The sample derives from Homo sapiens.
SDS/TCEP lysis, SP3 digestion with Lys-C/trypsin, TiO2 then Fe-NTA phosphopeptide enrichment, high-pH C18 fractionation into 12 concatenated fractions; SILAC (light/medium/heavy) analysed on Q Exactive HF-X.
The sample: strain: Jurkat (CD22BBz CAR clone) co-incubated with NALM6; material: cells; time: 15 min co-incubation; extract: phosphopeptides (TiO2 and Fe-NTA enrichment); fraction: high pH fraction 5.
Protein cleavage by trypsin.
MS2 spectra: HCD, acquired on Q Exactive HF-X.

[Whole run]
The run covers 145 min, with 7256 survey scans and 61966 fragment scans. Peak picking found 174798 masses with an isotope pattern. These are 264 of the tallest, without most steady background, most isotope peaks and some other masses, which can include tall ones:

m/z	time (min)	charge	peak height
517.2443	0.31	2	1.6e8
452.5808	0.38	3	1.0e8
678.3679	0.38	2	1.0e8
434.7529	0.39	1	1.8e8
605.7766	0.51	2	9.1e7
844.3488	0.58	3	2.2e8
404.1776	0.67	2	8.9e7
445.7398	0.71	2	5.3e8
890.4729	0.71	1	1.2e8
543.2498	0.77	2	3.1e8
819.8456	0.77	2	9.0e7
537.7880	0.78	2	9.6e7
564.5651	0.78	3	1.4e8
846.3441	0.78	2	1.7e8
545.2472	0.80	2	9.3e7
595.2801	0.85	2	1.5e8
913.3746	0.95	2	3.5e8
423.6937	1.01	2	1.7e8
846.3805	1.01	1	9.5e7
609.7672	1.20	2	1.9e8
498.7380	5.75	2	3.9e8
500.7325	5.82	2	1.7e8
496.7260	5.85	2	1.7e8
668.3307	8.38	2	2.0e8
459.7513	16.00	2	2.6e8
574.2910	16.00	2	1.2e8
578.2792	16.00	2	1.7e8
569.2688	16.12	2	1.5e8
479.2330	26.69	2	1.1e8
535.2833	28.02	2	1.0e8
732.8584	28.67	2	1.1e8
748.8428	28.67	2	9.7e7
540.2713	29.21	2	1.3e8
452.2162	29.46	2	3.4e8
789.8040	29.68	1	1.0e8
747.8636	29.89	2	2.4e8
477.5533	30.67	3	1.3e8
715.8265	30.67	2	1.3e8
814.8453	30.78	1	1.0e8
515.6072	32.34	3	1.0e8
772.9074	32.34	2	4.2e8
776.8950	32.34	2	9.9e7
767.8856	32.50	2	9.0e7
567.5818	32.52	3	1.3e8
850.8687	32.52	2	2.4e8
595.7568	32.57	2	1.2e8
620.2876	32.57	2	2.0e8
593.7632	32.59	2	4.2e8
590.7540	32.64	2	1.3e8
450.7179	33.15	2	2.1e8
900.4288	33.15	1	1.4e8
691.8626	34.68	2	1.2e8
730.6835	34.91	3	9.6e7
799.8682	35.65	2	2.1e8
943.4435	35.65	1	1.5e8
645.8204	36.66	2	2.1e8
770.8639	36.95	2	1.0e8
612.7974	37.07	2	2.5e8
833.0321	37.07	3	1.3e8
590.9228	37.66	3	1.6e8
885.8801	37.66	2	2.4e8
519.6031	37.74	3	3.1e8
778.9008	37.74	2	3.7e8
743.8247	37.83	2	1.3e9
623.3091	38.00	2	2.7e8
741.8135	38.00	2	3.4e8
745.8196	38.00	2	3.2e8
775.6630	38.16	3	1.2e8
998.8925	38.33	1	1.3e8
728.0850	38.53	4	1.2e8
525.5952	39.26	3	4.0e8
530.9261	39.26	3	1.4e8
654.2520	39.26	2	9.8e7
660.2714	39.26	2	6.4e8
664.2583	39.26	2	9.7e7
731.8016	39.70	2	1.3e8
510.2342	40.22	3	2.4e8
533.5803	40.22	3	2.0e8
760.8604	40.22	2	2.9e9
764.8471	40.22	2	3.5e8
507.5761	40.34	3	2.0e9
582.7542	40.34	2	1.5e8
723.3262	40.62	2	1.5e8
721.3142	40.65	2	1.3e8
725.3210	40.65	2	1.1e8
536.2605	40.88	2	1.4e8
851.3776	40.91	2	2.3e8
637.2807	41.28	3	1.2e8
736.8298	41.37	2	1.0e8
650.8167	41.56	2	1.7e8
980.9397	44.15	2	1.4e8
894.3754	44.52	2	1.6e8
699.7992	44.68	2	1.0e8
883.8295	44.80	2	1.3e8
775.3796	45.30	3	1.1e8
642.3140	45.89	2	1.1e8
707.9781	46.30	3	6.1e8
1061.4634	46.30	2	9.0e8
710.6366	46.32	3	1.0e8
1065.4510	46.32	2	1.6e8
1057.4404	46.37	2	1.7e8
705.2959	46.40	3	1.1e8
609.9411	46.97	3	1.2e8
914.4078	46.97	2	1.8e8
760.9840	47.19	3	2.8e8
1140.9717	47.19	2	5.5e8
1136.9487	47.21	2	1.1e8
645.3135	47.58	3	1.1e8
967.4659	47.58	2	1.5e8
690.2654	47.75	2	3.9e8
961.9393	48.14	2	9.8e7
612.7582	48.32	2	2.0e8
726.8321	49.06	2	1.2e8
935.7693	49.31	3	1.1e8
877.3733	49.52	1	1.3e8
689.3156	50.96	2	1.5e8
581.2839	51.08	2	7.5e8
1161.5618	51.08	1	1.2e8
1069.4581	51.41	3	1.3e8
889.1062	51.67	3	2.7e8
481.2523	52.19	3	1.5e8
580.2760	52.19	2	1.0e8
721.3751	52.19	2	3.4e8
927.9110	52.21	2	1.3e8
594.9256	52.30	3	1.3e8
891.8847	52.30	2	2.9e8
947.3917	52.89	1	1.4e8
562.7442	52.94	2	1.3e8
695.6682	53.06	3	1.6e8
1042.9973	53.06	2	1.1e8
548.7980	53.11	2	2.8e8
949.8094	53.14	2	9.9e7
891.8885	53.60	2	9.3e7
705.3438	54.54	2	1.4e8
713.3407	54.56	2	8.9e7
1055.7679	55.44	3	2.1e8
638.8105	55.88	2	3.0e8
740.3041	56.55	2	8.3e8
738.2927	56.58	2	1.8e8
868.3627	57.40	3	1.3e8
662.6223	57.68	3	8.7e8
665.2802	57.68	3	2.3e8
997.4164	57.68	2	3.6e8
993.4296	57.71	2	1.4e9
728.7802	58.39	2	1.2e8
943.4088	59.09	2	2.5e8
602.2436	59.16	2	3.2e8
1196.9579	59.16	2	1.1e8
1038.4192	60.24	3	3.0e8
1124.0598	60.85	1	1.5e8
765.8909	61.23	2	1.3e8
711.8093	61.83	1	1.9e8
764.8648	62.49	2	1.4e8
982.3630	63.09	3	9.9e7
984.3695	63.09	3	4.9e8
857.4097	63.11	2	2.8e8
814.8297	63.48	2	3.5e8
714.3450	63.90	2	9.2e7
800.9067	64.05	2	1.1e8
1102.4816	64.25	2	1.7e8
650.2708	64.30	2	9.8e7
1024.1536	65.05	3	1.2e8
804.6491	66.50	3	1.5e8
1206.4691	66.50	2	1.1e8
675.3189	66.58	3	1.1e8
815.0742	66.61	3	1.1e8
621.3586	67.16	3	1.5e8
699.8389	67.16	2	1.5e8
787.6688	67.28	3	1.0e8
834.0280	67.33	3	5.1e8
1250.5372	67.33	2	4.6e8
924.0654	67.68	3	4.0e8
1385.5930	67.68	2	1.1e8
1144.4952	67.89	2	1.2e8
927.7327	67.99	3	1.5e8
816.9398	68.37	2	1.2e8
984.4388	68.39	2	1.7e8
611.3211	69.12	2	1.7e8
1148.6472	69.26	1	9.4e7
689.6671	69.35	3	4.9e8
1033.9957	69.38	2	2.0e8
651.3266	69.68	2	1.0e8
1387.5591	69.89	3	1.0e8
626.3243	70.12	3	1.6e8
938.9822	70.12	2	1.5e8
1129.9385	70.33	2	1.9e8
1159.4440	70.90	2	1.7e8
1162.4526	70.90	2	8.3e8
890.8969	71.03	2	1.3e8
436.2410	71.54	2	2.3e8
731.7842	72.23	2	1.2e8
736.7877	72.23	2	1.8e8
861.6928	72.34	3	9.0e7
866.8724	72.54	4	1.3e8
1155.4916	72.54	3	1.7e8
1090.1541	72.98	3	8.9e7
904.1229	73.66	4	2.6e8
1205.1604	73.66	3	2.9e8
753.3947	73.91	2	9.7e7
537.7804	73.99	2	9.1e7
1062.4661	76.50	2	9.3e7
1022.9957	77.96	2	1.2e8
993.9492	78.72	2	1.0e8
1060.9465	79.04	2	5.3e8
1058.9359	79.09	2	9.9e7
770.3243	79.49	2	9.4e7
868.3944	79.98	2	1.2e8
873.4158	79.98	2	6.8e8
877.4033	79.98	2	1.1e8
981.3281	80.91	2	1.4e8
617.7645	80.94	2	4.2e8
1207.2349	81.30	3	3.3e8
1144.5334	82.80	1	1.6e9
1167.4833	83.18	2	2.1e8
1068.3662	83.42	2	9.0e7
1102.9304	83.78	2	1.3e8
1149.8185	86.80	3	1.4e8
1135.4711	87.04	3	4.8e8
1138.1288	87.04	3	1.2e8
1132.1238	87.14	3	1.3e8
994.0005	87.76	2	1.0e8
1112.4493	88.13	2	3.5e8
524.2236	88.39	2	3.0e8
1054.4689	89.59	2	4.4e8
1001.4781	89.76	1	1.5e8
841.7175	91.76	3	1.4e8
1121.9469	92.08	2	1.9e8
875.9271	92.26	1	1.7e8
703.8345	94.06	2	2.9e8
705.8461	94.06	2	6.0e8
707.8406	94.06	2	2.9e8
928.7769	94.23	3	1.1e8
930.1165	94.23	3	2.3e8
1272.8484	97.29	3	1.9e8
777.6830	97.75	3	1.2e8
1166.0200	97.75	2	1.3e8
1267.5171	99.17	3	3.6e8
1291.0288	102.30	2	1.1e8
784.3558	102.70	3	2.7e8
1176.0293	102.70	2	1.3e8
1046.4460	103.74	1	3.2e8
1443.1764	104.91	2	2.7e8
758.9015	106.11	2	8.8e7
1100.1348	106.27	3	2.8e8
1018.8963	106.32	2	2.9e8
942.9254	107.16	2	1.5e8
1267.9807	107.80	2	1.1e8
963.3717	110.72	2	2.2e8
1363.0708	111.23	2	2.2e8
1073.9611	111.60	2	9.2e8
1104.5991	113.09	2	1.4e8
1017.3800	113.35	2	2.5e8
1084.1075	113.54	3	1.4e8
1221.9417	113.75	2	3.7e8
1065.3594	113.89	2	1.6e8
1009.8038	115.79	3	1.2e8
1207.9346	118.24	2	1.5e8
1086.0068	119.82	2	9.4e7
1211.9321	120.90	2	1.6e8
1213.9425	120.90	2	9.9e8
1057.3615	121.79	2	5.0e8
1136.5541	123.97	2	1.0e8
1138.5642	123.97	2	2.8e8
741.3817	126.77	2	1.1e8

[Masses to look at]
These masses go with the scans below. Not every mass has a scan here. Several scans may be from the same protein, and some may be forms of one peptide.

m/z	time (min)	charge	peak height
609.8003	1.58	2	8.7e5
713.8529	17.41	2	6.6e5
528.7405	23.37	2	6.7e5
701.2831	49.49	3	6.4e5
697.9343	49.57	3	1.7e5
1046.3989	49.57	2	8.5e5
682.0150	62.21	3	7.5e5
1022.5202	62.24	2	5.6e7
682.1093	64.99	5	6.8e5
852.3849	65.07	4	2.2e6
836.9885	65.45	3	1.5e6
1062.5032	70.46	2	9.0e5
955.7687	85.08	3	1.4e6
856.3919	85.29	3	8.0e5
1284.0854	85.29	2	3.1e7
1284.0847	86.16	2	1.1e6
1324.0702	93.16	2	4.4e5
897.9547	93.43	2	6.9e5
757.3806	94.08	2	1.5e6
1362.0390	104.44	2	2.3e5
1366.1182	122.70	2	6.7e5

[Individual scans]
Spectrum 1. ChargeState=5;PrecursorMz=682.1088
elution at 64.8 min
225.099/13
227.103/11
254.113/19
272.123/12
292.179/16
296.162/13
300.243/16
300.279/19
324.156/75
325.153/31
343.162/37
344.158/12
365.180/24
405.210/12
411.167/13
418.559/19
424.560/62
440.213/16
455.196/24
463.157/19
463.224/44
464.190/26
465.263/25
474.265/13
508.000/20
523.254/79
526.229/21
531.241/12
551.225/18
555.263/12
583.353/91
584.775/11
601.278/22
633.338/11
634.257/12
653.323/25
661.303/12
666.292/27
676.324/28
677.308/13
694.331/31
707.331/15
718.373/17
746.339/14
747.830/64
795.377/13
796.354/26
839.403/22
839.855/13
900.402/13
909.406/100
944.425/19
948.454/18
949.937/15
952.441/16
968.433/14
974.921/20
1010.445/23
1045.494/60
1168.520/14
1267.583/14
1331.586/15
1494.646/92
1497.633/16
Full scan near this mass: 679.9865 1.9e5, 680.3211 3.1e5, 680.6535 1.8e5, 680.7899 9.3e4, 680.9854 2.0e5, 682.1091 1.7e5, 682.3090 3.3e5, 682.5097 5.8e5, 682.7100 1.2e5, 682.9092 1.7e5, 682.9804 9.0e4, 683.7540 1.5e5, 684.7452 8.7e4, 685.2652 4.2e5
Proposed peptides:
1. YYHSPTNTVHMYPPEMAPSSAPPST(+79.97)PPTHK(+4.03), probability 65%
2. YYHSPTNTVHMYPPEMAPSSAPPS(+79.97)TPPTHK(+4.03), probability 25%
From: Ubiquitin carboxyl-terminal hydrolase 8 (USP8, P40818)
Peak labels, taking the likeliest candidate:
* 225.099 = int(HS)
* 227.103 = int(PE)
* 254.113 = int(PSS-H2O)
* 272.123 = int(PSS)
* 292.179 = y5²⁺
* 296.162 = int(PPT)
* 324.156 = int(PPE)
* 343.162 = int(APSS)
* 440.213 = int(PSSAP)
* 455.196 = int(PPEM)
* 463.157 = int(PPST(+79.97))
* 463.224 = y13³⁺
* 464.190 = b3
* 474.265 = y9-H3PO4²⁺
* 523.254 = y9²⁺
* 526.229 = int(PPEMA)
* 531.241 = b13³⁺
* 551.225 = b4
* 583.353 = y5
* 666.292 = b11²⁺
* 694.331 = y13²⁺
* 747.830 = b12²⁺
* 795.377 = y15²⁺
* 796.354 = b13²⁺
* 900.402 = b15-H2O²⁺
* 909.406 = b15²⁺
* 948.454 = y8
* 974.921 = b16²⁺
* 1010.445 = b17²⁺
* 1045.494 = y9
* 1331.586 = b11
* 1494.646 = b12

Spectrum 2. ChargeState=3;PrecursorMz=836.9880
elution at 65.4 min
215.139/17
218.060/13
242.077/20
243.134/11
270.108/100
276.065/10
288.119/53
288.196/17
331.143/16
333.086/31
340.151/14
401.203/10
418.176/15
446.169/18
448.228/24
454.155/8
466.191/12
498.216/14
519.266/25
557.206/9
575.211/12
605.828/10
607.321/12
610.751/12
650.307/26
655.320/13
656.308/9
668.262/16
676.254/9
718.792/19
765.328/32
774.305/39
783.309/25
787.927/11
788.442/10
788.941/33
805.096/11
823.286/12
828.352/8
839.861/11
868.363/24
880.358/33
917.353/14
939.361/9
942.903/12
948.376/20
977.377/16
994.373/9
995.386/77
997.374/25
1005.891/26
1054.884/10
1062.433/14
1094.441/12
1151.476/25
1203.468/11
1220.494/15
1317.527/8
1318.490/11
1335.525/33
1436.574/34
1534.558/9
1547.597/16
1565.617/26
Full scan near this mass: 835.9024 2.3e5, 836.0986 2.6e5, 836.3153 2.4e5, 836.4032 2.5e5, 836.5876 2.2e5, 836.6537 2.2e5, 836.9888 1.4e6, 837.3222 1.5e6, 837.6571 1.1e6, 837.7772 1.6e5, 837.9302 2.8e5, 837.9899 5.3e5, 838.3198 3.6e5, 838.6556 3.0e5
Proposed peptides:
1. GTELDC(+57.02)GIETDS(+79.97)GVDDDMAC(+57.02)HK(+4.03), probability 99%
From: Caspase-3 (CASP3, P42574)
Peak labels:
* 215.139 = int(EL-CO)
* 218.060 = int(C(+57.02)G)
* 243.134 = int(EL)
* 270.108 = b3-H2O
* 276.065 = int(DC(+57.02))
* 288.119 = b3
* 288.196 = y2
* 331.143 = int(C(+57.02)GI)
* 333.086 = int(DC(+57.02)G)
* 401.203 = b4
* 446.169 = int(LDC(+57.02)G)
* 448.228 = y3
* 498.216 = b5-H2O
* 519.266 = y4
* 610.751 = y11-H3PO4²⁺
* 650.307 = y5
* 668.262 = y12-H3PO4²⁺
* 676.254 = b6
* 718.792 = y13-H3PO4²⁺
* 765.328 = y6
* 783.309 = y14-H3PO4²⁺
* 823.286 = y14-H2O²⁺
* 828.352 = b8-H2O
* 839.861 = y15-H3PO4²⁺
* 868.363 = y16-H3PO4²⁺
* 880.358 = y7
* 917.353 = y16²⁺
* 948.376 = y17-H3PO4²⁺
* 977.377 = y8-H2O
* 995.386 = y8
* 997.374 = y17²⁺
* 1005.891 = y18-H3PO4²⁺
* 1054.884 = y18²⁺
* 1062.433 = y19-H3PO4²⁺
* 1094.441 = y9
* 1151.476 = y10
* 1220.494 = y11-H3PO4
* 1317.527 = b13-H3PO4
* 1318.490 = y11
* 1335.525 = y12-H3PO4
* 1436.574 = y13-H3PO4
* 1534.558 = y13
* 1565.617 = y14-H3PO4

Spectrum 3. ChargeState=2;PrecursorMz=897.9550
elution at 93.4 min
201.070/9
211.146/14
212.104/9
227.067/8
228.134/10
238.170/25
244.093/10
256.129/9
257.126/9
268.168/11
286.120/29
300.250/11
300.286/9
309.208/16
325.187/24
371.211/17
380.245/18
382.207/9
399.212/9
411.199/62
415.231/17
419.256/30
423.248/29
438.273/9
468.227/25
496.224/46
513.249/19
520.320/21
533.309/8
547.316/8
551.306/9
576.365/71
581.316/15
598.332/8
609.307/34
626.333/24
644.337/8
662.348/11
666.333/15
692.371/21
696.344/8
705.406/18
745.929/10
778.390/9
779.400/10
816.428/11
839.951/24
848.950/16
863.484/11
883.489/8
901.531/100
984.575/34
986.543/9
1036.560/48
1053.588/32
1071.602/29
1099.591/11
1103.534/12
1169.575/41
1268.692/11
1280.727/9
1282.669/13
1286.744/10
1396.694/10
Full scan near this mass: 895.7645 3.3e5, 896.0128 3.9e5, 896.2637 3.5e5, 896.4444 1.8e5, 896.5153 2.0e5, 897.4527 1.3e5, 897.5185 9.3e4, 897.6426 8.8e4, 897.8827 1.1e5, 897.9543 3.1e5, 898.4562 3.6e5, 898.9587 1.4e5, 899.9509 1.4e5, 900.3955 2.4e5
Proposed peptides:
1. MGPLNIST(+79.97)PVEPVAASK(+4.03), probability 95%
From: Ubiquitin carboxyl-terminal hydrolase 8 (USP8, P40818)
Peak labels:
* 211.146 = int(PL)
* 228.134 = int(LN)
* 238.170 = y2
* 268.168 = int(GPL)
* 286.120 = b3
* 309.208 = y3
* 325.187 = int(PLN)
* 371.211 = a4
* 380.245 = y4
* 382.207 = int(GPLN)
* 399.212 = b4
* 438.273 = int(PLNI)
* 496.224 = b5-NH3
* 513.249 = b5
* 576.365 = y6
* 609.307 = b6-NH3
* 626.333 = b6
* 696.344 = b7-NH3
* 705.406 = y7
* 901.531 = y9
* 984.575 = y10-H3PO4
* 1071.602 = y11-H3PO4
* 1169.575 = y11
* 1282.669 = y12
* 1396.694 = y13

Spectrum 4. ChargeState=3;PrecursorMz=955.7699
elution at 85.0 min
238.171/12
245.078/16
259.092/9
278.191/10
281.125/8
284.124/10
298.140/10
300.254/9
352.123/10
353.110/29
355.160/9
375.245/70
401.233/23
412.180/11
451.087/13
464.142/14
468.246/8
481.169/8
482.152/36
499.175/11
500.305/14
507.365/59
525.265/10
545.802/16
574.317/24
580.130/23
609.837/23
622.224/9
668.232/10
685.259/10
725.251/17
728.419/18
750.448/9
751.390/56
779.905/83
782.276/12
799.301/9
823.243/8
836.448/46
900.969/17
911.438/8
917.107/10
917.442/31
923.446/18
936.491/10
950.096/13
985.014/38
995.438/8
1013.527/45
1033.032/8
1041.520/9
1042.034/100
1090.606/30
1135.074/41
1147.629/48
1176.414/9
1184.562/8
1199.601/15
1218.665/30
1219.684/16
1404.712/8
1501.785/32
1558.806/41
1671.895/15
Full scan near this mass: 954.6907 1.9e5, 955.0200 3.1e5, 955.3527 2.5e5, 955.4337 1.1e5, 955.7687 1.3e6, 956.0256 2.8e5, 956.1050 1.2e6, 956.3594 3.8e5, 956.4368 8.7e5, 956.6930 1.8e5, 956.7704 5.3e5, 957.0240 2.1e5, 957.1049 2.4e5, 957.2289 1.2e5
Proposed peptides:
1. QGS(+79.97)DEWGGPAELGPGEAGPGWQDK(+4.03)PPR(+6.02), probability 99%
From: Protein Smaug homolog 2 (SAMD4B, Q5PRF9)
Peak labels:
* 245.078 = int(DE)
* 278.191 = y2
* 284.124 = int(PGE)
* 298.140 = int(PAE)
* 355.160 = int(GPAE)
* 375.245 = y3
* 451.087 = b4-NH3
* 468.246 = int(PAELG)
* 499.175 = b5-H3PO4
* 507.365 = y4
* 545.802 = y9²⁺
* 574.317 = y10²⁺
* 580.130 = b5-NH3
* 609.837 = y11²⁺
* 685.259 = b6-H3PO4
* 750.448 = y6
* 751.390 = y14²⁺
* 779.905 = y15²⁺
* 799.301 = b8-H3PO4
* 836.448 = y16²⁺
* 900.969 = y17²⁺
* 936.491 = y18²⁺
* 950.096 = precursor-NH3³⁺
* 985.014 = y19²⁺
* 1013.527 = y20²⁺
* 1033.032 = y21-H2O²⁺
* 1042.034 = y21²⁺
* 1090.606 = y9
* 1135.074 = y22²⁺
* 1147.629 = y10
* 1199.601 = y23²⁺
* 1218.665 = y11
* 1501.785 = y14
* 1558.806 = y15
* 1671.895 = y16

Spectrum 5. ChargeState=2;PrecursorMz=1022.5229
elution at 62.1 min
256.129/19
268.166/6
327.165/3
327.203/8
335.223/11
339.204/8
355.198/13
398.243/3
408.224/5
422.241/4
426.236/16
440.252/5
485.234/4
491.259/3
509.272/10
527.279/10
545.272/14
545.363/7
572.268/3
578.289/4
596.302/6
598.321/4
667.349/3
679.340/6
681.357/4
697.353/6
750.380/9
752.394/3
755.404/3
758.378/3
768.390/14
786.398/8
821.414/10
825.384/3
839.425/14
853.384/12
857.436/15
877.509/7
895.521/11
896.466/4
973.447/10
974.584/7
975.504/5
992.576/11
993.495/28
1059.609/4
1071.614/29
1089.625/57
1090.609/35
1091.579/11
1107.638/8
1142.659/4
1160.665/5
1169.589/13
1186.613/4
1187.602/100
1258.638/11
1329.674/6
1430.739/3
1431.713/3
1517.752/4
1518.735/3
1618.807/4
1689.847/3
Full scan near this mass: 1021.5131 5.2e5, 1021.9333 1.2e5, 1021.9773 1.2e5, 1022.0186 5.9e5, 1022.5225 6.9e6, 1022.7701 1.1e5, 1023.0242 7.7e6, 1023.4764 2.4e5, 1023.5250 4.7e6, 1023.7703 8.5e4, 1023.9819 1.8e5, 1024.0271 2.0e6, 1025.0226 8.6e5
Proposed peptides:
1. SPAVATSTAAPPPPSS(+79.97)PLPSK(+4.03), probability 80%
2. SPAVATSTAAPPPPS(+79.97)SPLPSK(+4.03), probability 20%
From: Ubiquitin-associated protein 2-like (UBAP2L, Q14157)
Peak labels, taking the likeliest candidate:
* 256.129 = b3
* 268.166 = int(PAV)
* 327.203 = a4
* 335.223 = y3
* 339.204 = int(PAVA)
* 355.198 = b4
* 408.224 = b5-H2O
* 426.236 = b5
* 440.252 = int(PAVAT)
* 509.272 = b6-H2O
* 527.279 = b6
* 545.363 = y5
* 596.302 = b7-H2O
* 697.353 = b8-H2O
* 750.380 = y15-H2O²⁺
* 768.390 = b9-H2O
* 786.398 = b9
* 839.425 = b10-H2O
* 857.436 = b10
* 895.521 = y9-H3PO4
* 992.576 = y10-H3PO4
* 993.495 = y9
* 1089.625 = y11-H3PO4
* 1160.665 = y12-H3PO4
* 1169.589 = y11-H2O
* 1187.602 = y11
* 1258.638 = y12
* 1329.674 = y13
* 1517.752 = y15
* 1618.807 = y16
* 1689.847 = y17

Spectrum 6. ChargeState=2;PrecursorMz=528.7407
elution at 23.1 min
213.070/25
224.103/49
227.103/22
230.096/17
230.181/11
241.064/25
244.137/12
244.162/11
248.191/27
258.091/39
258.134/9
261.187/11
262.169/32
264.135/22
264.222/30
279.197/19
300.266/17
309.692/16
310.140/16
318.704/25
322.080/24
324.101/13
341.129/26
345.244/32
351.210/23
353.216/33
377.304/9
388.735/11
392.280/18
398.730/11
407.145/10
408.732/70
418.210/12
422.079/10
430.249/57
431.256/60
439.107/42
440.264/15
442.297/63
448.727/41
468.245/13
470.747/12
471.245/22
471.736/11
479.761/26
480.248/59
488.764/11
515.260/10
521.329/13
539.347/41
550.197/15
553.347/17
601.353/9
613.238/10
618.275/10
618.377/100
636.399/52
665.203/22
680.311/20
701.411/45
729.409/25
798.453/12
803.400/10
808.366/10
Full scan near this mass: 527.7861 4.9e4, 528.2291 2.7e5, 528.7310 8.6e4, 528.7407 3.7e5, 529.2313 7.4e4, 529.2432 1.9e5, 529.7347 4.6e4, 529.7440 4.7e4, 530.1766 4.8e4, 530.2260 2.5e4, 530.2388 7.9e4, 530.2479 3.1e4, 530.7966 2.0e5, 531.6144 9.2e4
Proposed peptides:
1. C(+57.02)PT(+79.97)PEIQK(+4.03), probability 99%
From: Ubiquitin carboxyl-terminal hydrolase 8 (USP8, P40818)
Peak labels:
* 230.096 = a2
* 258.091 = b2
* 261.187 = y2-H2O
* 262.169 = y2-NH3
* 279.197 = y2
* 309.692 = y5²⁺
* 341.129 = b3-H3PO4
* 351.210 = y6-H3PO4²⁺
* 392.280 = y3
* 439.107 = b3
* 448.727 = y7²⁺
* 468.245 = int(PEIQ)
* 521.329 = y4
* 601.353 = y5-NH3
* 618.377 = y5
* 665.203 = b5
* 680.311 = b6-H3PO4
* 701.411 = y6-H3PO4
* 808.366 = b7-H3PO4

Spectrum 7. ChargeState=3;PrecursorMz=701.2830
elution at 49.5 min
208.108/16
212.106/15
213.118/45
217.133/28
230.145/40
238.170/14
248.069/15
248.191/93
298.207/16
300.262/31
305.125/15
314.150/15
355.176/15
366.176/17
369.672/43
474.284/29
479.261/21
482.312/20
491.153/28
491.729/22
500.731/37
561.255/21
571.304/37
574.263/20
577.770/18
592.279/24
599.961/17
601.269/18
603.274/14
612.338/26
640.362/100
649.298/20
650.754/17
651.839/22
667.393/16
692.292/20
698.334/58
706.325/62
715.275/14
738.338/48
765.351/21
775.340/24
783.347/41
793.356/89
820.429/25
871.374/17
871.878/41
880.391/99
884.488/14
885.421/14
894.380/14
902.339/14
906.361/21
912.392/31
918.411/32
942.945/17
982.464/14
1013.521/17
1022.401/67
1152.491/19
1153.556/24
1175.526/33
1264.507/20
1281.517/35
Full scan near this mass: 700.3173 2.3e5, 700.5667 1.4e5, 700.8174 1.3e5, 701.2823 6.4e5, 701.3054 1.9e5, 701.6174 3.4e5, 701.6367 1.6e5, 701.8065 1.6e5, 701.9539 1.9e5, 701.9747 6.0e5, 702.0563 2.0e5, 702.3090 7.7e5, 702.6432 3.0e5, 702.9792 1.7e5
Proposed peptides:
1. R(+6.02)ENGEGGSC(+57.02)S(+79.97)PFPS(+79.97)PEPK(+4.03), probability 95%
From: Sentrin-specific protease 5 (SENP5, Q96HI0)
Peak labels:
* 248.191 = y2
* 369.672 = y6²⁺
* 474.284 = y4
* 491.153 = int(PS(+79.97)PE)
* 491.729 = y8²⁺
* 574.263 = b5-H2O
* 592.279 = b5
* 640.362 = y6-H3PO4
* 649.298 = b6
* 706.325 = b7
* 738.338 = y6
* 775.340 = b8-H2O
* 793.356 = b8
* 884.488 = y8-H3PO4
* 885.421 = y7
* 982.464 = y8
* 1022.401 = b10-H3PO4

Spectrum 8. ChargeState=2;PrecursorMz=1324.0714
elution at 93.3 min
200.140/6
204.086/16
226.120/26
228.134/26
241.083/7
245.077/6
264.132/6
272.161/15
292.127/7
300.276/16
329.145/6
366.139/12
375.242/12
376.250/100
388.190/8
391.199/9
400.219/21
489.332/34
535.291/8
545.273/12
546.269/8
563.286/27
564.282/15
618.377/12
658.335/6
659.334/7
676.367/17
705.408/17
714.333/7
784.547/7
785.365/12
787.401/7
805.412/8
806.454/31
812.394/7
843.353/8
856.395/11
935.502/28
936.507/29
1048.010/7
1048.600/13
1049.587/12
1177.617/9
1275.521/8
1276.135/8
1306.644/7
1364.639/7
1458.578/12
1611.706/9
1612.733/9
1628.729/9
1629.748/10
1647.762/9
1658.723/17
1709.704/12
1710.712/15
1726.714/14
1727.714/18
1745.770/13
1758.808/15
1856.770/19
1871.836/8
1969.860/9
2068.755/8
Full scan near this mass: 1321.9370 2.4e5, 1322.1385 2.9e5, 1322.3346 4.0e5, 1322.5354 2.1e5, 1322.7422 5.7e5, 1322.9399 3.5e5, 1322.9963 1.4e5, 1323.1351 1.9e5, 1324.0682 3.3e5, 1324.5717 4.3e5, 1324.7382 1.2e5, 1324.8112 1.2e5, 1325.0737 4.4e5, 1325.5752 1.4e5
Proposed peptides:
1. TAVQYIES(+79.97)S(+79.97)DSEEIETSELPQK(+4.03), probability 35%
2. TAVQYIESS(+79.97)DS(+79.97)EEIETSELPQK(+4.03), probability 35%
3. TAVQYIES(+79.97)SDS(+79.97)EEIETSELPQK(+4.03), probability 30%
From: Helicase-like transcription factor (HLTF, Q14527)
Peak labels, taking the likeliest candidate:
* 200.140 = int(VQ-CO)
* 226.120 = int(PQ)
* 228.134 = int(VQ)
* 272.161 = b3
* 376.250 = y3
* 391.199 = int(VQY)
* 400.219 = b4
* 489.332 = y4
* 535.291 = a5
* 545.273 = b5-H2O
* 563.286 = b5
* 618.377 = y5
* 659.334 = b6-NH3
* 676.367 = b6
* 705.408 = y6
* 787.401 = b7-H2O
* 805.412 = b7
* 806.454 = y7
* 935.502 = y8
* 936.507 = y8 isotope
* 1048.600 = y9
* 1177.617 = y10
* 1306.644 = y11
* 1658.723 = y14-NH3

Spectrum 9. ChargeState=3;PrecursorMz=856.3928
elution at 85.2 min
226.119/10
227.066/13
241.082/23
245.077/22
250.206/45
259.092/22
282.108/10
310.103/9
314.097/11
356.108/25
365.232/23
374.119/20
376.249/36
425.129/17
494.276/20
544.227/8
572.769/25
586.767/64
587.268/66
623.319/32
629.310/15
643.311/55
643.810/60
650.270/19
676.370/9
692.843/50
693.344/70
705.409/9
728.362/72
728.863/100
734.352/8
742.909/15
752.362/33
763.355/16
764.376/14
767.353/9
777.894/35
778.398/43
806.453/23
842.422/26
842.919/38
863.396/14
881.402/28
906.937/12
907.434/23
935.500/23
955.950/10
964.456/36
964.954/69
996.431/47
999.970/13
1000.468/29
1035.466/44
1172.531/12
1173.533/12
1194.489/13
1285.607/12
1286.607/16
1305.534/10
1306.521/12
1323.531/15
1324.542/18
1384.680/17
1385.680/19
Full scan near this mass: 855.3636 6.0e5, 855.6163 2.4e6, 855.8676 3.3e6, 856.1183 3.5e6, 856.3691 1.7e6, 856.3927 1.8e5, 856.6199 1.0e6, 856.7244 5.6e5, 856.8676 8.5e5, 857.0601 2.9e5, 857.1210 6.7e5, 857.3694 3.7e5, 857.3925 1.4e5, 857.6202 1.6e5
Proposed peptides:
1. TAVQYIESSDS(+79.97)EEIETSELPQK(+4.03), probability 15%
2. TAVQYIES(+79.97)SDSEEIETSELPQK(+4.03), probability 15%
3. TAVQY(+79.97)IESSDSEEIETSELPQK(+4.03), probability 15%
4. TAVQYIESS(+79.97)DSEEIETSELPQK(+4.03), probability 10%
5. other, probability 45%
From: Helicase-like transcription factor (HLTF, Q14527), if the peptide is right
Peak labels, taking the likeliest candidate:
* 376.249 = y3
* 676.370 = b6
* 705.409 = y6
* 806.453 = y7
* 935.500 = y8

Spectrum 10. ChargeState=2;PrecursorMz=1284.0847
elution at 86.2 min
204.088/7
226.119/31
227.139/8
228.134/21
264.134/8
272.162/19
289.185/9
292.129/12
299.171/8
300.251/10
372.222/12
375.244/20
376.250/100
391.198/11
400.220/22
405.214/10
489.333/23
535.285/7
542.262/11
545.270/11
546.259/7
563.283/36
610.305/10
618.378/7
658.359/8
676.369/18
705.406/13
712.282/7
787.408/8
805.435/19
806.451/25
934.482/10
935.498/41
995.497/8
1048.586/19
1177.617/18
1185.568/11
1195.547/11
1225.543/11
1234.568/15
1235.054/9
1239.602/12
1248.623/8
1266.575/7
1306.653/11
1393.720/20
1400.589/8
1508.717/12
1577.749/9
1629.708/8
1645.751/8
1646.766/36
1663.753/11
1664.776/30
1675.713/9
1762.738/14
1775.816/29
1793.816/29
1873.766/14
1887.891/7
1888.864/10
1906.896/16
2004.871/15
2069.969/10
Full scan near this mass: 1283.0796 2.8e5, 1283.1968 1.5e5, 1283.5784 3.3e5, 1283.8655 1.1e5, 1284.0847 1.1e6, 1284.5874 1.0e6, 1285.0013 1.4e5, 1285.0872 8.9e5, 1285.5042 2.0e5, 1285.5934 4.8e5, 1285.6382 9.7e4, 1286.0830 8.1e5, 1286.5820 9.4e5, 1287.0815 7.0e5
Proposed peptides:
1. TAVQYIESS(+79.97)DSEEIETSELPQK(+4.03), probability 85%
2. TAVQYIES(+79.97)SDSEEIETSELPQK(+4.03), probability 10%
From: Helicase-like transcription factor (HLTF, Q14527)
Peak labels, taking the likeliest candidate:
* 226.119 = int(PQ)
* 228.134 = int(VQ)
* 264.134 = int(QY-CO)
* 272.162 = b3
* 292.129 = int(QY)
* 299.171 = int(AVQ)
* 372.222 = a4
* 376.250 = y3
* 391.198 = int(VQY)
* 400.220 = b4
* 405.214 = int(QYI)
* 489.333 = y4
* 535.285 = a5
* 545.270 = b5-H2O
* 546.259 = b5-NH3
* 563.283 = b5
* 618.378 = y5
* 658.359 = b6-H2O
* 676.369 = b6
* 705.406 = y6
* 787.408 = b7-H2O
* 806.451 = y7
* 935.498 = y8
* 1048.586 = y9
* 1177.617 = y10
* 1306.653 = y11
* 1393.720 = y12
* 1508.717 = y13
* 1577.749 = y14-H3PO4
* 1663.753 = b15-H3PO4
* 1664.776 = y15-H3PO4
* 1675.713 = y14
* 1762.738 = y15
* 1793.816 = y16-H3PO4
* 1873.766 = y16-H2O
* 1906.896 = y17-H3PO4
* 2004.871 = y17
* 2069.969 = y18-H3PO4

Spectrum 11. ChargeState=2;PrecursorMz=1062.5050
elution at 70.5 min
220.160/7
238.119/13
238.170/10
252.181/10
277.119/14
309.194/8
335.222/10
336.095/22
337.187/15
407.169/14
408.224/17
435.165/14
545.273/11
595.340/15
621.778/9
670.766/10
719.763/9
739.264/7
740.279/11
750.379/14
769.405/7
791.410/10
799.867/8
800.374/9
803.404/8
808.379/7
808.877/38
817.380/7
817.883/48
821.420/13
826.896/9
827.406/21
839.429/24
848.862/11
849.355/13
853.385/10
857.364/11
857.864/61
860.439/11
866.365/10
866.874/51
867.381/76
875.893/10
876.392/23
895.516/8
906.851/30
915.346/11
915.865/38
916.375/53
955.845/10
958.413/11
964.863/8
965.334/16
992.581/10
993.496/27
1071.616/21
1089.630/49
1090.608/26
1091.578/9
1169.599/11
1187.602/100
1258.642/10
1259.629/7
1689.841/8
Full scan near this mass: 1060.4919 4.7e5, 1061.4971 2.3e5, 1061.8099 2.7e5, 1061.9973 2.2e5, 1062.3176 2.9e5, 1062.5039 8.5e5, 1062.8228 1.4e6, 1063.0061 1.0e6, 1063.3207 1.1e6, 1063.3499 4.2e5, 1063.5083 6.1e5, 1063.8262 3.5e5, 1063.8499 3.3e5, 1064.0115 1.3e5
Proposed peptides:
1. S(+79.97)PAVATSTAAPPPPSS(+79.97)PLPSK(+4.03), probability 70%
2. S(+79.97)PAVATSTAAPPPPS(+79.97)SPLPSK(+4.03), probability 15%
3. other, probability 15%
From: Ubiquitin-associated protein 2-like (UBAP2L, Q14157)
Peak labels, taking the likeliest candidate:
* 220.160 = y2-H2O
* 238.119 = b3-H3PO4
* 238.170 = y2
* 335.222 = y3
* 336.095 = b3
* 337.187 = b4-H3PO4
* 407.169 = a4
* 408.224 = b5-H3PO4
* 435.165 = b4
* 750.379 = y15-H2O²⁺
* 839.429 = b10-H3PO4
* 866.365 = b9
* 895.516 = y9-H3PO4
* 992.581 = y10-H3PO4
* 993.496 = y9
* 1089.630 = y11-H3PO4
* 1169.599 = y11-H2O
* 1187.602 = y11
* 1258.642 = y12
* 1689.841 = y17

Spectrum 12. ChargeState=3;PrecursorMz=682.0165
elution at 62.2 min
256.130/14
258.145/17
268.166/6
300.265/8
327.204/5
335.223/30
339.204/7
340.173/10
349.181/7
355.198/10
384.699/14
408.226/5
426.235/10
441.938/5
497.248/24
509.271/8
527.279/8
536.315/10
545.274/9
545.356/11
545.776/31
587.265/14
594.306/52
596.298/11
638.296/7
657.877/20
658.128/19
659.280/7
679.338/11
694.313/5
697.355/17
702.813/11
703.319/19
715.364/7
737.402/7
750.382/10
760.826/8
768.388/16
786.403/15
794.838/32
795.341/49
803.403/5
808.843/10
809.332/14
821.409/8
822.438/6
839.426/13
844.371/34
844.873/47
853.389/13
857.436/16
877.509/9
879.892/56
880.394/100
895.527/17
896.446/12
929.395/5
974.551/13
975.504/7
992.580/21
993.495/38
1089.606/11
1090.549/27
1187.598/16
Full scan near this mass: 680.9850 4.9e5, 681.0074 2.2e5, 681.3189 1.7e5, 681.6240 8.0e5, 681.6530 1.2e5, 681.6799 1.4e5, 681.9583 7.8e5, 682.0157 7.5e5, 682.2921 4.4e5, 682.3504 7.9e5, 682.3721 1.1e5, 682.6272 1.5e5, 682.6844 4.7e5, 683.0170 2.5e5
Proposed peptides:
1. SPAVATSTAAPPPPSS(+79.97)PLPSK(+4.03), probability 80%
2. SPAVATSTAAPPPPS(+79.97)SPLPSK(+4.03), probability 15%
From: Ubiquitin-associated protein 2-like (UBAP2L, Q14157)
Peak labels, taking the likeliest candidate:
* 256.130 = b3
* 268.166 = int(PAV)
* 327.204 = a4
* 335.223 = y3
* 339.204 = int(PAVA)
* 355.198 = b4
* 408.226 = b5-H2O
* 426.235 = b5
* 497.248 = y9²⁺
* 509.271 = b6-H2O
* 527.279 = b6
* 545.356 = y5
* 545.776 = y10²⁺
* 594.306 = y11²⁺
* 596.298 = b7-H2O
* 659.280 = int(PPSS(+79.97)PL)
* 697.355 = b8-H2O
* 715.364 = b8
* 750.382 = y15-H2O²⁺
* 768.388 = b9-H2O
* 786.403 = b9
* 839.426 = b10-H2O
* 857.436 = b10
* 895.527 = y9-H3PO4
* 896.446 = y8
* 992.580 = y10-H3PO4
* 993.495 = y9
* 1090.549 = y10
* 1187.598 = y11

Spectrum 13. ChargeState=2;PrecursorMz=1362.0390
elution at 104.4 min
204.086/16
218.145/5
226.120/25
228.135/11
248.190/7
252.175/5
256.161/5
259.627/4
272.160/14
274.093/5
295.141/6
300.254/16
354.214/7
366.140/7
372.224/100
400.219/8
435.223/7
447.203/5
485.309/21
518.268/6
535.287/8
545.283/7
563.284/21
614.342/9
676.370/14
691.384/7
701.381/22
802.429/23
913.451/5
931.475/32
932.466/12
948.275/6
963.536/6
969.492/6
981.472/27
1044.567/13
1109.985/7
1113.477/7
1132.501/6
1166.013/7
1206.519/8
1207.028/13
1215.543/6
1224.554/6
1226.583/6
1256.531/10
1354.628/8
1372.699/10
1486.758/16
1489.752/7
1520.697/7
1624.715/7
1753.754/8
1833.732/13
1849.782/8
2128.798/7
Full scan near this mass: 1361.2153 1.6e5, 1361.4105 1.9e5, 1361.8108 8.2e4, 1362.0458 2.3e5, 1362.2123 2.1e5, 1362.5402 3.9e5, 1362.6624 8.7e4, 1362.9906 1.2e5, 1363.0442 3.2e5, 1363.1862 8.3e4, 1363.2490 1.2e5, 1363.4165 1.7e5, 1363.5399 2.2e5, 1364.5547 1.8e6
Relative to scan 10, this peptide measures about 155.91 Da heavier. Shared peaks include that scan's b3, b4, b5 and b6.
Proposed peptides:
1. TAVQYIES(+79.97)S(+79.97)DS(+79.97)EEIETSELPQK, probability 95%
From: Helicase-like transcription factor (HLTF, Q14527)
Peak labels:
* 226.120 = int(PQ)
* 228.135 = int(VQ)
* 272.160 = b3
* 354.214 = y3-H2O
* 372.224 = y3
* 400.219 = b4
* 485.309 = y4
* 535.287 = a5
* 563.284 = b5
* 676.370 = b6
* 701.381 = y6
* 802.429 = y7
* 931.475 = y8
* 1044.567 = y9

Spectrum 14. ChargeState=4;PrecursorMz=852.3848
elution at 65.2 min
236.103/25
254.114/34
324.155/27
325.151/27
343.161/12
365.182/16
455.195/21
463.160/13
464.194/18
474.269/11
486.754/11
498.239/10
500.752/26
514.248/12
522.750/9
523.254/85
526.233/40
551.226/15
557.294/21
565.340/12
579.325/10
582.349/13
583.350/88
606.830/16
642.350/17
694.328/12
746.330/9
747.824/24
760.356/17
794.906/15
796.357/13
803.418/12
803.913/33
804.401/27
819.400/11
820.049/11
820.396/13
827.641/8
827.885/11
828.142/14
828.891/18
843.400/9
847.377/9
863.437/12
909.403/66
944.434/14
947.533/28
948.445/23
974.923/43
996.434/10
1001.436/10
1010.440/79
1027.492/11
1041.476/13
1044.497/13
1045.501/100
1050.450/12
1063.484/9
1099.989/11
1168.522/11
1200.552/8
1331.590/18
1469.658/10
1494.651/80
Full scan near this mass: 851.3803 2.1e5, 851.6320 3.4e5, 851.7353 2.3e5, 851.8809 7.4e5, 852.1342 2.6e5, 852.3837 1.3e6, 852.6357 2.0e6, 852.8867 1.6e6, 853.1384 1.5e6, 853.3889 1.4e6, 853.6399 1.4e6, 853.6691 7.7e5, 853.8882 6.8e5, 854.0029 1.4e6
Proposed peptides:
1. YYHSPTNTVHMYPPEMAPSSAPPST(+79.97)PPTHK(+4.03), probability 70%
2. YYHSPTNTVHMYPPEMAPSSAPPS(+79.97)TPPTHK(+4.03), probability 20%
From: Ubiquitin carboxyl-terminal hydrolase 8 (USP8, P40818)
Peak labels, taking the likeliest candidate:
* 324.155 = int(PPE)
* 343.161 = int(APSS)
* 455.195 = int(PPEM)
* 463.160 = int(PPST(+79.97))
* 464.194 = b3
* 474.269 = y9-H3PO4²⁺
* 514.248 = y9-H2O²⁺
* 523.254 = y9²⁺
* 526.233 = int(PPEMA)
* 551.226 = b4
* 565.340 = y5-H2O
* 583.350 = y5
* 694.328 = y13²⁺
* 747.824 = b12²⁺
* 796.357 = b13²⁺
* 827.885 = precursor-H3PO4⁴⁺
* 828.142 = precursor-H3PO4⁴⁺ isotope
* 909.403 = b15²⁺
* 947.533 = y9-H3PO4
* 948.445 = y8
* 974.923 = b16²⁺
* 1001.436 = b17-H2O²⁺
* 1010.440 = b17²⁺
* 1027.492 = y9-H2O
* 1045.501 = y9
* 1050.450 = b18-NH3²⁺
* 1063.484 = b9
* 1200.552 = b10
* 1331.590 = b11
* 1494.651 = b12

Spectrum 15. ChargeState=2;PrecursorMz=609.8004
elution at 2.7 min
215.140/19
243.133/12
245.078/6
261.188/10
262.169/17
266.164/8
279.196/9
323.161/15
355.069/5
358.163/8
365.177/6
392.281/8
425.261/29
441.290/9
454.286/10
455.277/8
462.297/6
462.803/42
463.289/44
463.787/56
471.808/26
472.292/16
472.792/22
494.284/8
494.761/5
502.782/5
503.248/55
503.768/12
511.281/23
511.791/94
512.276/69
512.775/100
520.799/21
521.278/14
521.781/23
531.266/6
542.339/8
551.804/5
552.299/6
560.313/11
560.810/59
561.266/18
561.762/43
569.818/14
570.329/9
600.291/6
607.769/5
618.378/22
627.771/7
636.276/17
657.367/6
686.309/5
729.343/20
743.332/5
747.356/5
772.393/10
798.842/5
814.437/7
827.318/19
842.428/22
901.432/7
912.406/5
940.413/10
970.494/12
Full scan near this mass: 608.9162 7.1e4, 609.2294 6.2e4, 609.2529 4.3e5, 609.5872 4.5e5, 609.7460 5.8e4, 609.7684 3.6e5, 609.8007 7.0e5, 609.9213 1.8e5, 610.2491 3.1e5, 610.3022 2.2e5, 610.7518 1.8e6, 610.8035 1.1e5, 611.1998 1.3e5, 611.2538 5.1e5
Compared with scan 6, this peptide measures about 162.12 Da heavier. Shared peaks include scan 6's y2, y3 and y5. Shifted by that mass: scan 6's b5 to 827.318 (b6 here).
Proposed peptides:
1. R(+6.02)C(+57.02)PT(+79.97)PEIQK(+4.03), probability 99%
From: Ubiquitin carboxyl-terminal hydrolase 8 (USP8, P40818)
Peak labels:
* 261.188 = y2-H2O
* 262.169 = y2-NH3
* 279.196 = y2
* 323.161 = b2
* 365.177 = b6-H3PO4²⁺
* 392.281 = y3
* 503.248 = b4-H3PO4
* 560.810 = precursor-H3PO4²⁺
* 600.291 = b5-H3PO4
* 618.378 = y5
* 729.343 = b6-H3PO4
* 827.318 = b6
* 842.428 = b7-H3PO4
* 912.406 = a7
* 940.413 = b7
* 970.494 = b8-H3PO4

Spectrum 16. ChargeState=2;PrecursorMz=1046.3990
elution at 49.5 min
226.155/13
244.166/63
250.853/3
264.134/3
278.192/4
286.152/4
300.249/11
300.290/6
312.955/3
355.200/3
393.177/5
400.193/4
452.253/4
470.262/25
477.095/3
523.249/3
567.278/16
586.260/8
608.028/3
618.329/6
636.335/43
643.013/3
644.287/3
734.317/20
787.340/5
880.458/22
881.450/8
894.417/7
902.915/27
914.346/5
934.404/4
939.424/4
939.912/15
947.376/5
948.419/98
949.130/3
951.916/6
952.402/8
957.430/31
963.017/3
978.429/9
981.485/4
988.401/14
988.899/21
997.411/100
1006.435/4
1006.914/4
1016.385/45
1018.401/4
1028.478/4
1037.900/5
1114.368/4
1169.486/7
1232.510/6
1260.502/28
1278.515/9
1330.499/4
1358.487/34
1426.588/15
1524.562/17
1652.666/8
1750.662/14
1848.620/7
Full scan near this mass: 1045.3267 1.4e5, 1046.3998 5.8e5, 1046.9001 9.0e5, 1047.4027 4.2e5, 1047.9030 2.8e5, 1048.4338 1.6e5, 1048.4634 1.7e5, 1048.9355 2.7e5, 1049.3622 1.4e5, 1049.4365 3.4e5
Proposed peptides:
1. RENGEGGSC(+57.02)S(+79.97)PFPS(+79.97)PEPK, probability 99%
From: Sentrin-specific protease 5 (SENP5, Q96HI0)
Peak labels:
* 226.155 = y2-H2O
* 244.166 = y2
* 286.152 = b2
* 355.200 = y3-H2O
* 400.193 = b3
* 452.253 = y4-H2O
* 470.262 = y4
* 586.260 = b5
* 636.335 = y6-H3PO4
* 734.317 = y6
* 787.340 = b8
* 880.458 = y8-H3PO4
* 947.376 = b9
* 978.429 = y8
* 997.411 = precursor-H3PO4²⁺
* 1016.385 = b10-H3PO4
* 1037.900 = precursor-NH3²⁺
* 1114.368 = b10
* 1260.502 = b12-H3PO4
* 1330.499 = a12
* 1358.487 = b12
* 1524.562 = b14-H3PO4
* 1750.662 = b16-H3PO4
* 1848.620 = b16

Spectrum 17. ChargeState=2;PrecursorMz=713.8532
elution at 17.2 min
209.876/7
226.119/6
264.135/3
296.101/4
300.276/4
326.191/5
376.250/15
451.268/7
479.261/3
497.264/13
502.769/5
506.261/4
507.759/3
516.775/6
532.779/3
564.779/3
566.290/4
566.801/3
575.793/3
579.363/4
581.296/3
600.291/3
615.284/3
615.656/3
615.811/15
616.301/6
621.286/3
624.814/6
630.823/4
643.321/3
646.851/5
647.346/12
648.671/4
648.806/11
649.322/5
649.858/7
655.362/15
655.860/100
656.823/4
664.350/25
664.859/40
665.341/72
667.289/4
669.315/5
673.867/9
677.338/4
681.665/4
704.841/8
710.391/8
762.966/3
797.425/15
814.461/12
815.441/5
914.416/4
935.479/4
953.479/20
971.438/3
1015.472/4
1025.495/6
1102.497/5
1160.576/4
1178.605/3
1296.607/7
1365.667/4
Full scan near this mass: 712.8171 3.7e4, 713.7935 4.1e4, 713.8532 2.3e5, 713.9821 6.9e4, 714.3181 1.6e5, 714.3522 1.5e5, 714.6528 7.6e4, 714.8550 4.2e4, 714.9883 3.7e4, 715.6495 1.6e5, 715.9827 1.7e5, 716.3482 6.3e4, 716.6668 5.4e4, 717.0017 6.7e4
Proposed peptides:
1. R(+6.02)YPSSISSS(+79.97)PQK(+4.03), probability 60%
2. R(+6.02)YPSSISS(+79.97)SPQK(+4.03), probability 10%
3. other, probability 30%
From: Ubiquitin-associated protein 2-like (UBAP2L, Q14157), if the peptide is right
Peak labels, taking the likeliest candidate:
* 326.191 = b2
* 376.250 = y3
* 664.859 = precursor-H3PO4²⁺
* 704.841 = precursor-H2O²⁺
* 710.391 = b6
* 797.425 = b7
* 953.479 = b9-H3PO4
* 1178.605 = b11-H3PO4

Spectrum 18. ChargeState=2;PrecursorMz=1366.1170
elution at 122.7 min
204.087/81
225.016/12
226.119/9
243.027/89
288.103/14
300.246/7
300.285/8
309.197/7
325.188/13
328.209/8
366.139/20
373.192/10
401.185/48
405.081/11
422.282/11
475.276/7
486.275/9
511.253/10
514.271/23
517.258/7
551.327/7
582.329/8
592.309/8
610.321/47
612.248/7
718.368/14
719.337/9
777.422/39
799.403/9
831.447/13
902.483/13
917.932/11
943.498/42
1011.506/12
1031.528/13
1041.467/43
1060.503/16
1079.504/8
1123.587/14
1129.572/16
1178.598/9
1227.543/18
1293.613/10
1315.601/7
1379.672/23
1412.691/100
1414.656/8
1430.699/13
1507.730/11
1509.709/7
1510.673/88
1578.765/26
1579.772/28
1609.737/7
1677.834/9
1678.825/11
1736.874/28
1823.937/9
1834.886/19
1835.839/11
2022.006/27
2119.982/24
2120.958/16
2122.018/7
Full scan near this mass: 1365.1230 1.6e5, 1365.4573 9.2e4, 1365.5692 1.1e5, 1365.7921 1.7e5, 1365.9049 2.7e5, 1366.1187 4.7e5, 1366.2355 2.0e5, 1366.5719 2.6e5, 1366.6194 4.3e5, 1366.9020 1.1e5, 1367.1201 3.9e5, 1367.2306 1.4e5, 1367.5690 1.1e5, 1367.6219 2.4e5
Proposed peptides:
1. S(+79.97)MSLIPTSPQVPGEWPS(+79.97)PEELGAR(+6.02), probability 65%
2. SMS(+79.97)LIPTSPQVPGEWPS(+79.97)PEELGAR(+6.02), probability 30%
From: Protein Smaug homolog 2 (SAMD4B, Q5PRF9)
Peak labels, taking the likeliest candidate:
* 226.119 = int(PQ)
* 288.103 = b3-H3PO4
* 309.197 = y3
* 325.188 = int(PQV)
* 401.185 = b4-H3PO4
* 422.282 = y4
* 511.253 = int(PTSPQ)
* 514.271 = b5-H3PO4
* 551.327 = y5
* 610.321 = int(PTSPQV)
* 612.248 = b5
* 777.422 = y7
* 799.403 = b8-H3PO4
* 917.932 = y16²⁺
* 943.498 = y9-H3PO4
* 1011.506 = y19-H3PO4²⁺
* 1041.467 = y9
* 1060.503 = y19²⁺
* 1123.587 = b11-H3PO4
* 1129.572 = y10-H3PO4
* 1227.543 = y10
* 1412.691 = y13-H3PO4
* 1510.673 = y13
* 1609.737 = y14
* 1736.874 = y16-H3PO4
* 2022.006 = y19-H3PO4
* 2119.982 = y19

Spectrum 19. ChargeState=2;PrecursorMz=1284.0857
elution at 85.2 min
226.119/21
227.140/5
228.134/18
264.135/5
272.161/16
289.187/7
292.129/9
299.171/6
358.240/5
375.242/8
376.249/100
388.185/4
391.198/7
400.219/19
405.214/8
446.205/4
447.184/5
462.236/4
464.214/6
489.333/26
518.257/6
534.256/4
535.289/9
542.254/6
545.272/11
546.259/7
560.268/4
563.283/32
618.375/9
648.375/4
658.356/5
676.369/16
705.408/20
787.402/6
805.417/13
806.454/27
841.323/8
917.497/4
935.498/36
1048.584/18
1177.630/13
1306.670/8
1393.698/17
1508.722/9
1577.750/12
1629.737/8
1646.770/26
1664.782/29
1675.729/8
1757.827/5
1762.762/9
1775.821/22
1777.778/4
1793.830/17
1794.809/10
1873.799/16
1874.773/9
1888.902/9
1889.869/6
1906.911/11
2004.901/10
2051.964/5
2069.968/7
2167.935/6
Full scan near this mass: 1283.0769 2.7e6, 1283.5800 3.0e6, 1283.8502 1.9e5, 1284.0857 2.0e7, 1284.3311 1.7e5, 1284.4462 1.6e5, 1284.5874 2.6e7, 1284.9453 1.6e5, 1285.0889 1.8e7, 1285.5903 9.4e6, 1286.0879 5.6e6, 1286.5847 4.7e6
Same precursor as scan 10. The peaks in common include scan 10's y9, y10, y11, y12, y13, y14, y15 and y17.
Proposed peptides:
1. TAVQYIESS(+79.97)DSEEIETSELPQK(+4.03), probability 95%
From: Helicase-like transcription factor (HLTF, Q14527)
Peak labels:
* 226.119 = int(PQ)
* 228.134 = int(VQ)
* 264.135 = int(QY-CO)
* 272.161 = b3
* 292.129 = int(QY)
* 299.171 = int(AVQ)
* 358.240 = y3-H2O
* 376.249 = y3
* 391.198 = int(VQY)
* 400.219 = b4
* 405.214 = int(QYI)
* 462.236 = int(AVQY)
* 489.333 = y4
* 534.256 = int(QYIE)
* 535.289 = a5
* 545.272 = b5-H2O
* 546.259 = b5-NH3
* 563.283 = b5
* 618.375 = y5
* 648.375 = a6
* 658.356 = b6-H2O
* 676.369 = b6
* 705.408 = y6
* 787.402 = b7-H2O
* 805.417 = b7
* 806.454 = y7
* 917.497 = y8-H2O
* 935.498 = y8
* 1048.584 = y9
* 1177.630 = y10
* 1306.670 = y11
* 1393.698 = y12
* 1508.722 = y13
* 1577.750 = y14-H3PO4
* 1664.782 = y15-H3PO4
* 1675.729 = y14
* 1762.762 = y15
* 1793.830 = y16-H3PO4
* 1873.799 = y16-H2O
* 1874.773 = y16-NH3
* 1906.911 = y17-H3PO4
* 2004.901 = y17
* 2069.968 = y18-H3PO4
* 2167.935 = y18

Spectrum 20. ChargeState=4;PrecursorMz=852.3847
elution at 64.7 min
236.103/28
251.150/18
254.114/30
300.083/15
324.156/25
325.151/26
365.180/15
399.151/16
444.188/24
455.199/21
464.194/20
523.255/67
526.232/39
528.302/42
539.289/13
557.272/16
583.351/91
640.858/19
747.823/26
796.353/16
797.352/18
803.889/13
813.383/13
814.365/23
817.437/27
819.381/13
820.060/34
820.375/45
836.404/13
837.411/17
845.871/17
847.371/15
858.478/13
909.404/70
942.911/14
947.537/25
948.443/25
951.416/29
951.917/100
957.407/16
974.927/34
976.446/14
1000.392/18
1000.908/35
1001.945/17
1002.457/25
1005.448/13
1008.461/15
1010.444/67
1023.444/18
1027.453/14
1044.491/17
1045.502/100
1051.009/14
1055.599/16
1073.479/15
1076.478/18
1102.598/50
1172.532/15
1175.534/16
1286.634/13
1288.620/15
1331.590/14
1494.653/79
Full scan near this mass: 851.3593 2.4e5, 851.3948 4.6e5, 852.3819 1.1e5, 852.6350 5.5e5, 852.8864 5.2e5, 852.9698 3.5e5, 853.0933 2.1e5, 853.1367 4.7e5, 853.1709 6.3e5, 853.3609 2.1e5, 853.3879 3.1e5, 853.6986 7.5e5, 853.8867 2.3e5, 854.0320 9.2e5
Proposed peptides:
1. YYHSPTNTVHMYPPEMAPSSAPPST(+79.97)PPTHK(+4.03), probability 70%
2. YYHSPTNTVHMYPPEMAPSSAPPS(+79.97)TPPTHK(+4.03), probability 20%
From: Ubiquitin carboxyl-terminal hydrolase 8 (USP8, P40818)
Peak labels, taking the likeliest candidate:
* 324.156 = int(PPE)
* 455.199 = int(PPEM)
* 464.194 = b3
* 523.255 = y9²⁺
* 526.232 = int(PPEMA)
* 583.351 = y5
* 747.823 = b12²⁺
* 796.353 = b13²⁺
* 820.375 = b22³⁺
* 909.404 = b15²⁺
* 947.537 = y9-H3PO4
* 948.443 = y8
* 974.927 = b16²⁺
* 1010.444 = b17²⁺
* 1045.502 = y9
* 1172.532 = y21²⁺
* 1331.590 = b11
* 1494.653 = b12

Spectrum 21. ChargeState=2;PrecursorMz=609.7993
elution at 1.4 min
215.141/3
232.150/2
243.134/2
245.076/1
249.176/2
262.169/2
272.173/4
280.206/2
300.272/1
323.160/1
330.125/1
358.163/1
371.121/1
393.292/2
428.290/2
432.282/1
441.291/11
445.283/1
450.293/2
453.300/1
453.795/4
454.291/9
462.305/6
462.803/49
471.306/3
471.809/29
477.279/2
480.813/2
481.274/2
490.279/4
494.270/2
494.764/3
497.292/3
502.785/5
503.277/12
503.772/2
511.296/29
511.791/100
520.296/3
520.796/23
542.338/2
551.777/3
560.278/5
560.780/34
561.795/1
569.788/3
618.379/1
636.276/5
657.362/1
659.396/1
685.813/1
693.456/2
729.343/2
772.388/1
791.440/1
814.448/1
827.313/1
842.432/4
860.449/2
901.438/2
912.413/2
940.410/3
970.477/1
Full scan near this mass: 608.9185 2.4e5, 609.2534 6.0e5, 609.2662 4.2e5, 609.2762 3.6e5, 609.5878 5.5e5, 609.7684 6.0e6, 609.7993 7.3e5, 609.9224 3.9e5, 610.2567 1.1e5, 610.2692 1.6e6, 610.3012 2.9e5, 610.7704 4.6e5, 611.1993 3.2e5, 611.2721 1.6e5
The same precursor as scan 15. Shared peaks include that scan's b2, b6, b7 and y5.
Proposed peptides:
1. R(+6.02)C(+57.02)PT(+79.97)PEIQK(+4.03), probability 75%
2. other, probability 25%
From: Ubiquitin carboxyl-terminal hydrolase 8 (USP8, P40818), if the peptide is right
Peak labels:
* 262.169 = y2-NH3
* 323.160 = b2
* 618.379 = y5
* 729.343 = b6-H3PO4
* 827.313 = b6
* 842.432 = b7-H3PO4
* 912.413 = a7
* 940.410 = b7
* 970.477 = b8-H3PO4

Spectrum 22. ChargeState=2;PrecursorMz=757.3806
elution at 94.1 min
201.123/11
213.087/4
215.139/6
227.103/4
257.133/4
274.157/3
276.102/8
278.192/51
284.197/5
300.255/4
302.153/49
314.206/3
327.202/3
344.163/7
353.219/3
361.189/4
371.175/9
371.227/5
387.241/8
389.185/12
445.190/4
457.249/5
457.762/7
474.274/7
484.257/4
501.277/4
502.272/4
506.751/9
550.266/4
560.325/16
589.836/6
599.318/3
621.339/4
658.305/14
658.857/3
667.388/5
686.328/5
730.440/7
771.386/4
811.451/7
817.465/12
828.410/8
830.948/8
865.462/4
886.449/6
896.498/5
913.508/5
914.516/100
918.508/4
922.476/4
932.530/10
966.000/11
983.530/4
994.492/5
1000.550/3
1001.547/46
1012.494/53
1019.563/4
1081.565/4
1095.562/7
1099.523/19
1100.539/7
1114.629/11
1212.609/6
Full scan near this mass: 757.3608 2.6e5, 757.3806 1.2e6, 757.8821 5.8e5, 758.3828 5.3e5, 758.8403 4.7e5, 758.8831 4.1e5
Proposed peptides:
1. MGLLSPSGIGGVS(+79.97)PR(+6.02), probability 99%
From: Protein Smaug homolog 2 (SAMD4B, Q5PRF9)
Peak labels:
* 201.123 = int(LS)
* 274.157 = a3
* 278.192 = y2
* 284.197 = int(GLL)
* 302.153 = b3
* 314.206 = int(LLS)
* 327.202 = int(IGGV)
* 371.227 = int(GLLS)
* 445.190 = y3
* 457.762 = y10-H3PO4²⁺
* 474.274 = a5
* 484.257 = b5-H2O
* 501.277 = y11-H3PO4²⁺
* 502.272 = b5
* 506.751 = y10²⁺
* 550.266 = y11²⁺
* 560.325 = y6-H3PO4
* 599.318 = b6
* 658.305 = y6
* 771.386 = y7
* 817.465 = y9-H3PO4
* 828.410 = y8
* 914.516 = y10-H3PO4
* 994.492 = y10-H2O
* 1001.547 = y11-H3PO4
* 1012.494 = y10
* 1099.523 = y11
* 1114.629 = y12-H3PO4
* 1212.609 = y12

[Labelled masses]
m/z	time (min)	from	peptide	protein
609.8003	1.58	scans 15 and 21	R(+6.02)C(+57.02)PT(+79.97)PEIQK(+4.03)	USP8
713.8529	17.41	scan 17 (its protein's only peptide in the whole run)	R(+6.02)YPSSISSS(+79.97)PQK(+4.03) (uncertain)	UBAP2L, if the peptide is right (rests on one peptide)
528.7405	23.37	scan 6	C(+57.02)PT(+79.97)PEIQK(+4.03)	USP8
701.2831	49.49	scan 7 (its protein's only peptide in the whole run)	R(+6.02)ENGEGGSC(+57.02)S(+79.97)PFPS(+79.97)PEPK(+4.03)	SENP5 (rests on one peptide)
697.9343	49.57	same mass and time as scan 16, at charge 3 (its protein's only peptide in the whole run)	RENGEGGSC(+57.02)S(+79.97)PFPS(+79.97)PEPK	SENP5 (rests on one peptide)
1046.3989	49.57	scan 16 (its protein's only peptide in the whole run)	RENGEGGSC(+57.02)S(+79.97)PFPS(+79.97)PEPK	SENP5 (rests on one peptide)
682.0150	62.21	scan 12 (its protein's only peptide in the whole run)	SPAVATSTAAPPPPSS(+79.97)PLPSK(+4.03) (site uncertain)	UBAP2L (rests on one peptide)
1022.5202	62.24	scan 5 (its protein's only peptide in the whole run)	SPAVATSTAAPPPPSS(+79.97)PLPSK(+4.03) (site uncertain)	UBAP2L (rests on one peptide)
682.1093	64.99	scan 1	YYHSPTNTVHMYPPEMAPSSAPPST(+79.97)PPTHK(+4.03) (site uncertain)	USP8
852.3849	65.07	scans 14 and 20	YYHSPTNTVHMYPPEMAPSSAPPST(+79.97)PPTHK(+4.03) (site uncertain)	USP8
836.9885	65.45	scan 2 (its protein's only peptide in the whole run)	GTELDC(+57.02)GIETDS(+79.97)GVDDDMAC(+57.02)HK(+4.03)	CASP3 (rests on one peptide)
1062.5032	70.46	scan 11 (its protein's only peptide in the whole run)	S(+79.97)PAVATSTAAPPPPSS(+79.97)PLPSK(+4.03) (site uncertain)	UBAP2L (rests on one peptide)
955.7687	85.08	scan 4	QGS(+79.97)DEWGGPAELGPGEAGPGWQDK(+4.03)PPR(+6.02)	SAMD4B
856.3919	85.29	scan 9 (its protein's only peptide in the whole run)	TAVQYIESSDS(+79.97)EEIETSELPQK(+4.03) (only a guess)	HLTF, if the peptide is right (rests on one peptide)
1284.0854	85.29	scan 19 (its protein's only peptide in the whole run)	TAVQYIESS(+79.97)DSEEIETSELPQK(+4.03)	HLTF (rests on one peptide)
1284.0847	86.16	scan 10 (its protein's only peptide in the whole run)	TAVQYIESS(+79.97)DSEEIETSELPQK(+4.03) (site uncertain)	HLTF (rests on one peptide)
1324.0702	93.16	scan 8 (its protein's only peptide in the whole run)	TAVQYIES(+79.97)S(+79.97)DSEEIETSELPQK(+4.03) (site uncertain)	HLTF (rests on one peptide)
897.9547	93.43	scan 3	MGPLNIST(+79.97)PVEPVAASK(+4.03)	USP8
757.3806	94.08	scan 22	MGLLSPSGIGGVS(+79.97)PR(+6.02)	SAMD4B
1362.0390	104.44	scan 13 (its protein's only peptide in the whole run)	TAVQYIES(+79.97)S(+79.97)DS(+79.97)EEIETSELPQK	HLTF (rests on one peptide)
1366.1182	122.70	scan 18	S(+79.97)MSLIPTSPQVPGEWPS(+79.97)PEELGAR(+6.02) (site uncertain)	SAMD4B

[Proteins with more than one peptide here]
- Scans 1, 3, 6, 14, 15 and 20: 4 peptides of Ubiquitin carboxyl-terminal hydrolase 8 (USP8, P40818). These scans cover residues 372-388, 574-582 and 668-697 of its 1118 residues. Scan 21 may belong here too.
- Scans 4, 18 and 22: 3 peptides of Protein Smaug homolog 2 (SAMD4B, Q5PRF9). These scans cover residues 170-196, 236-259 and 588-602 of its 694 residues.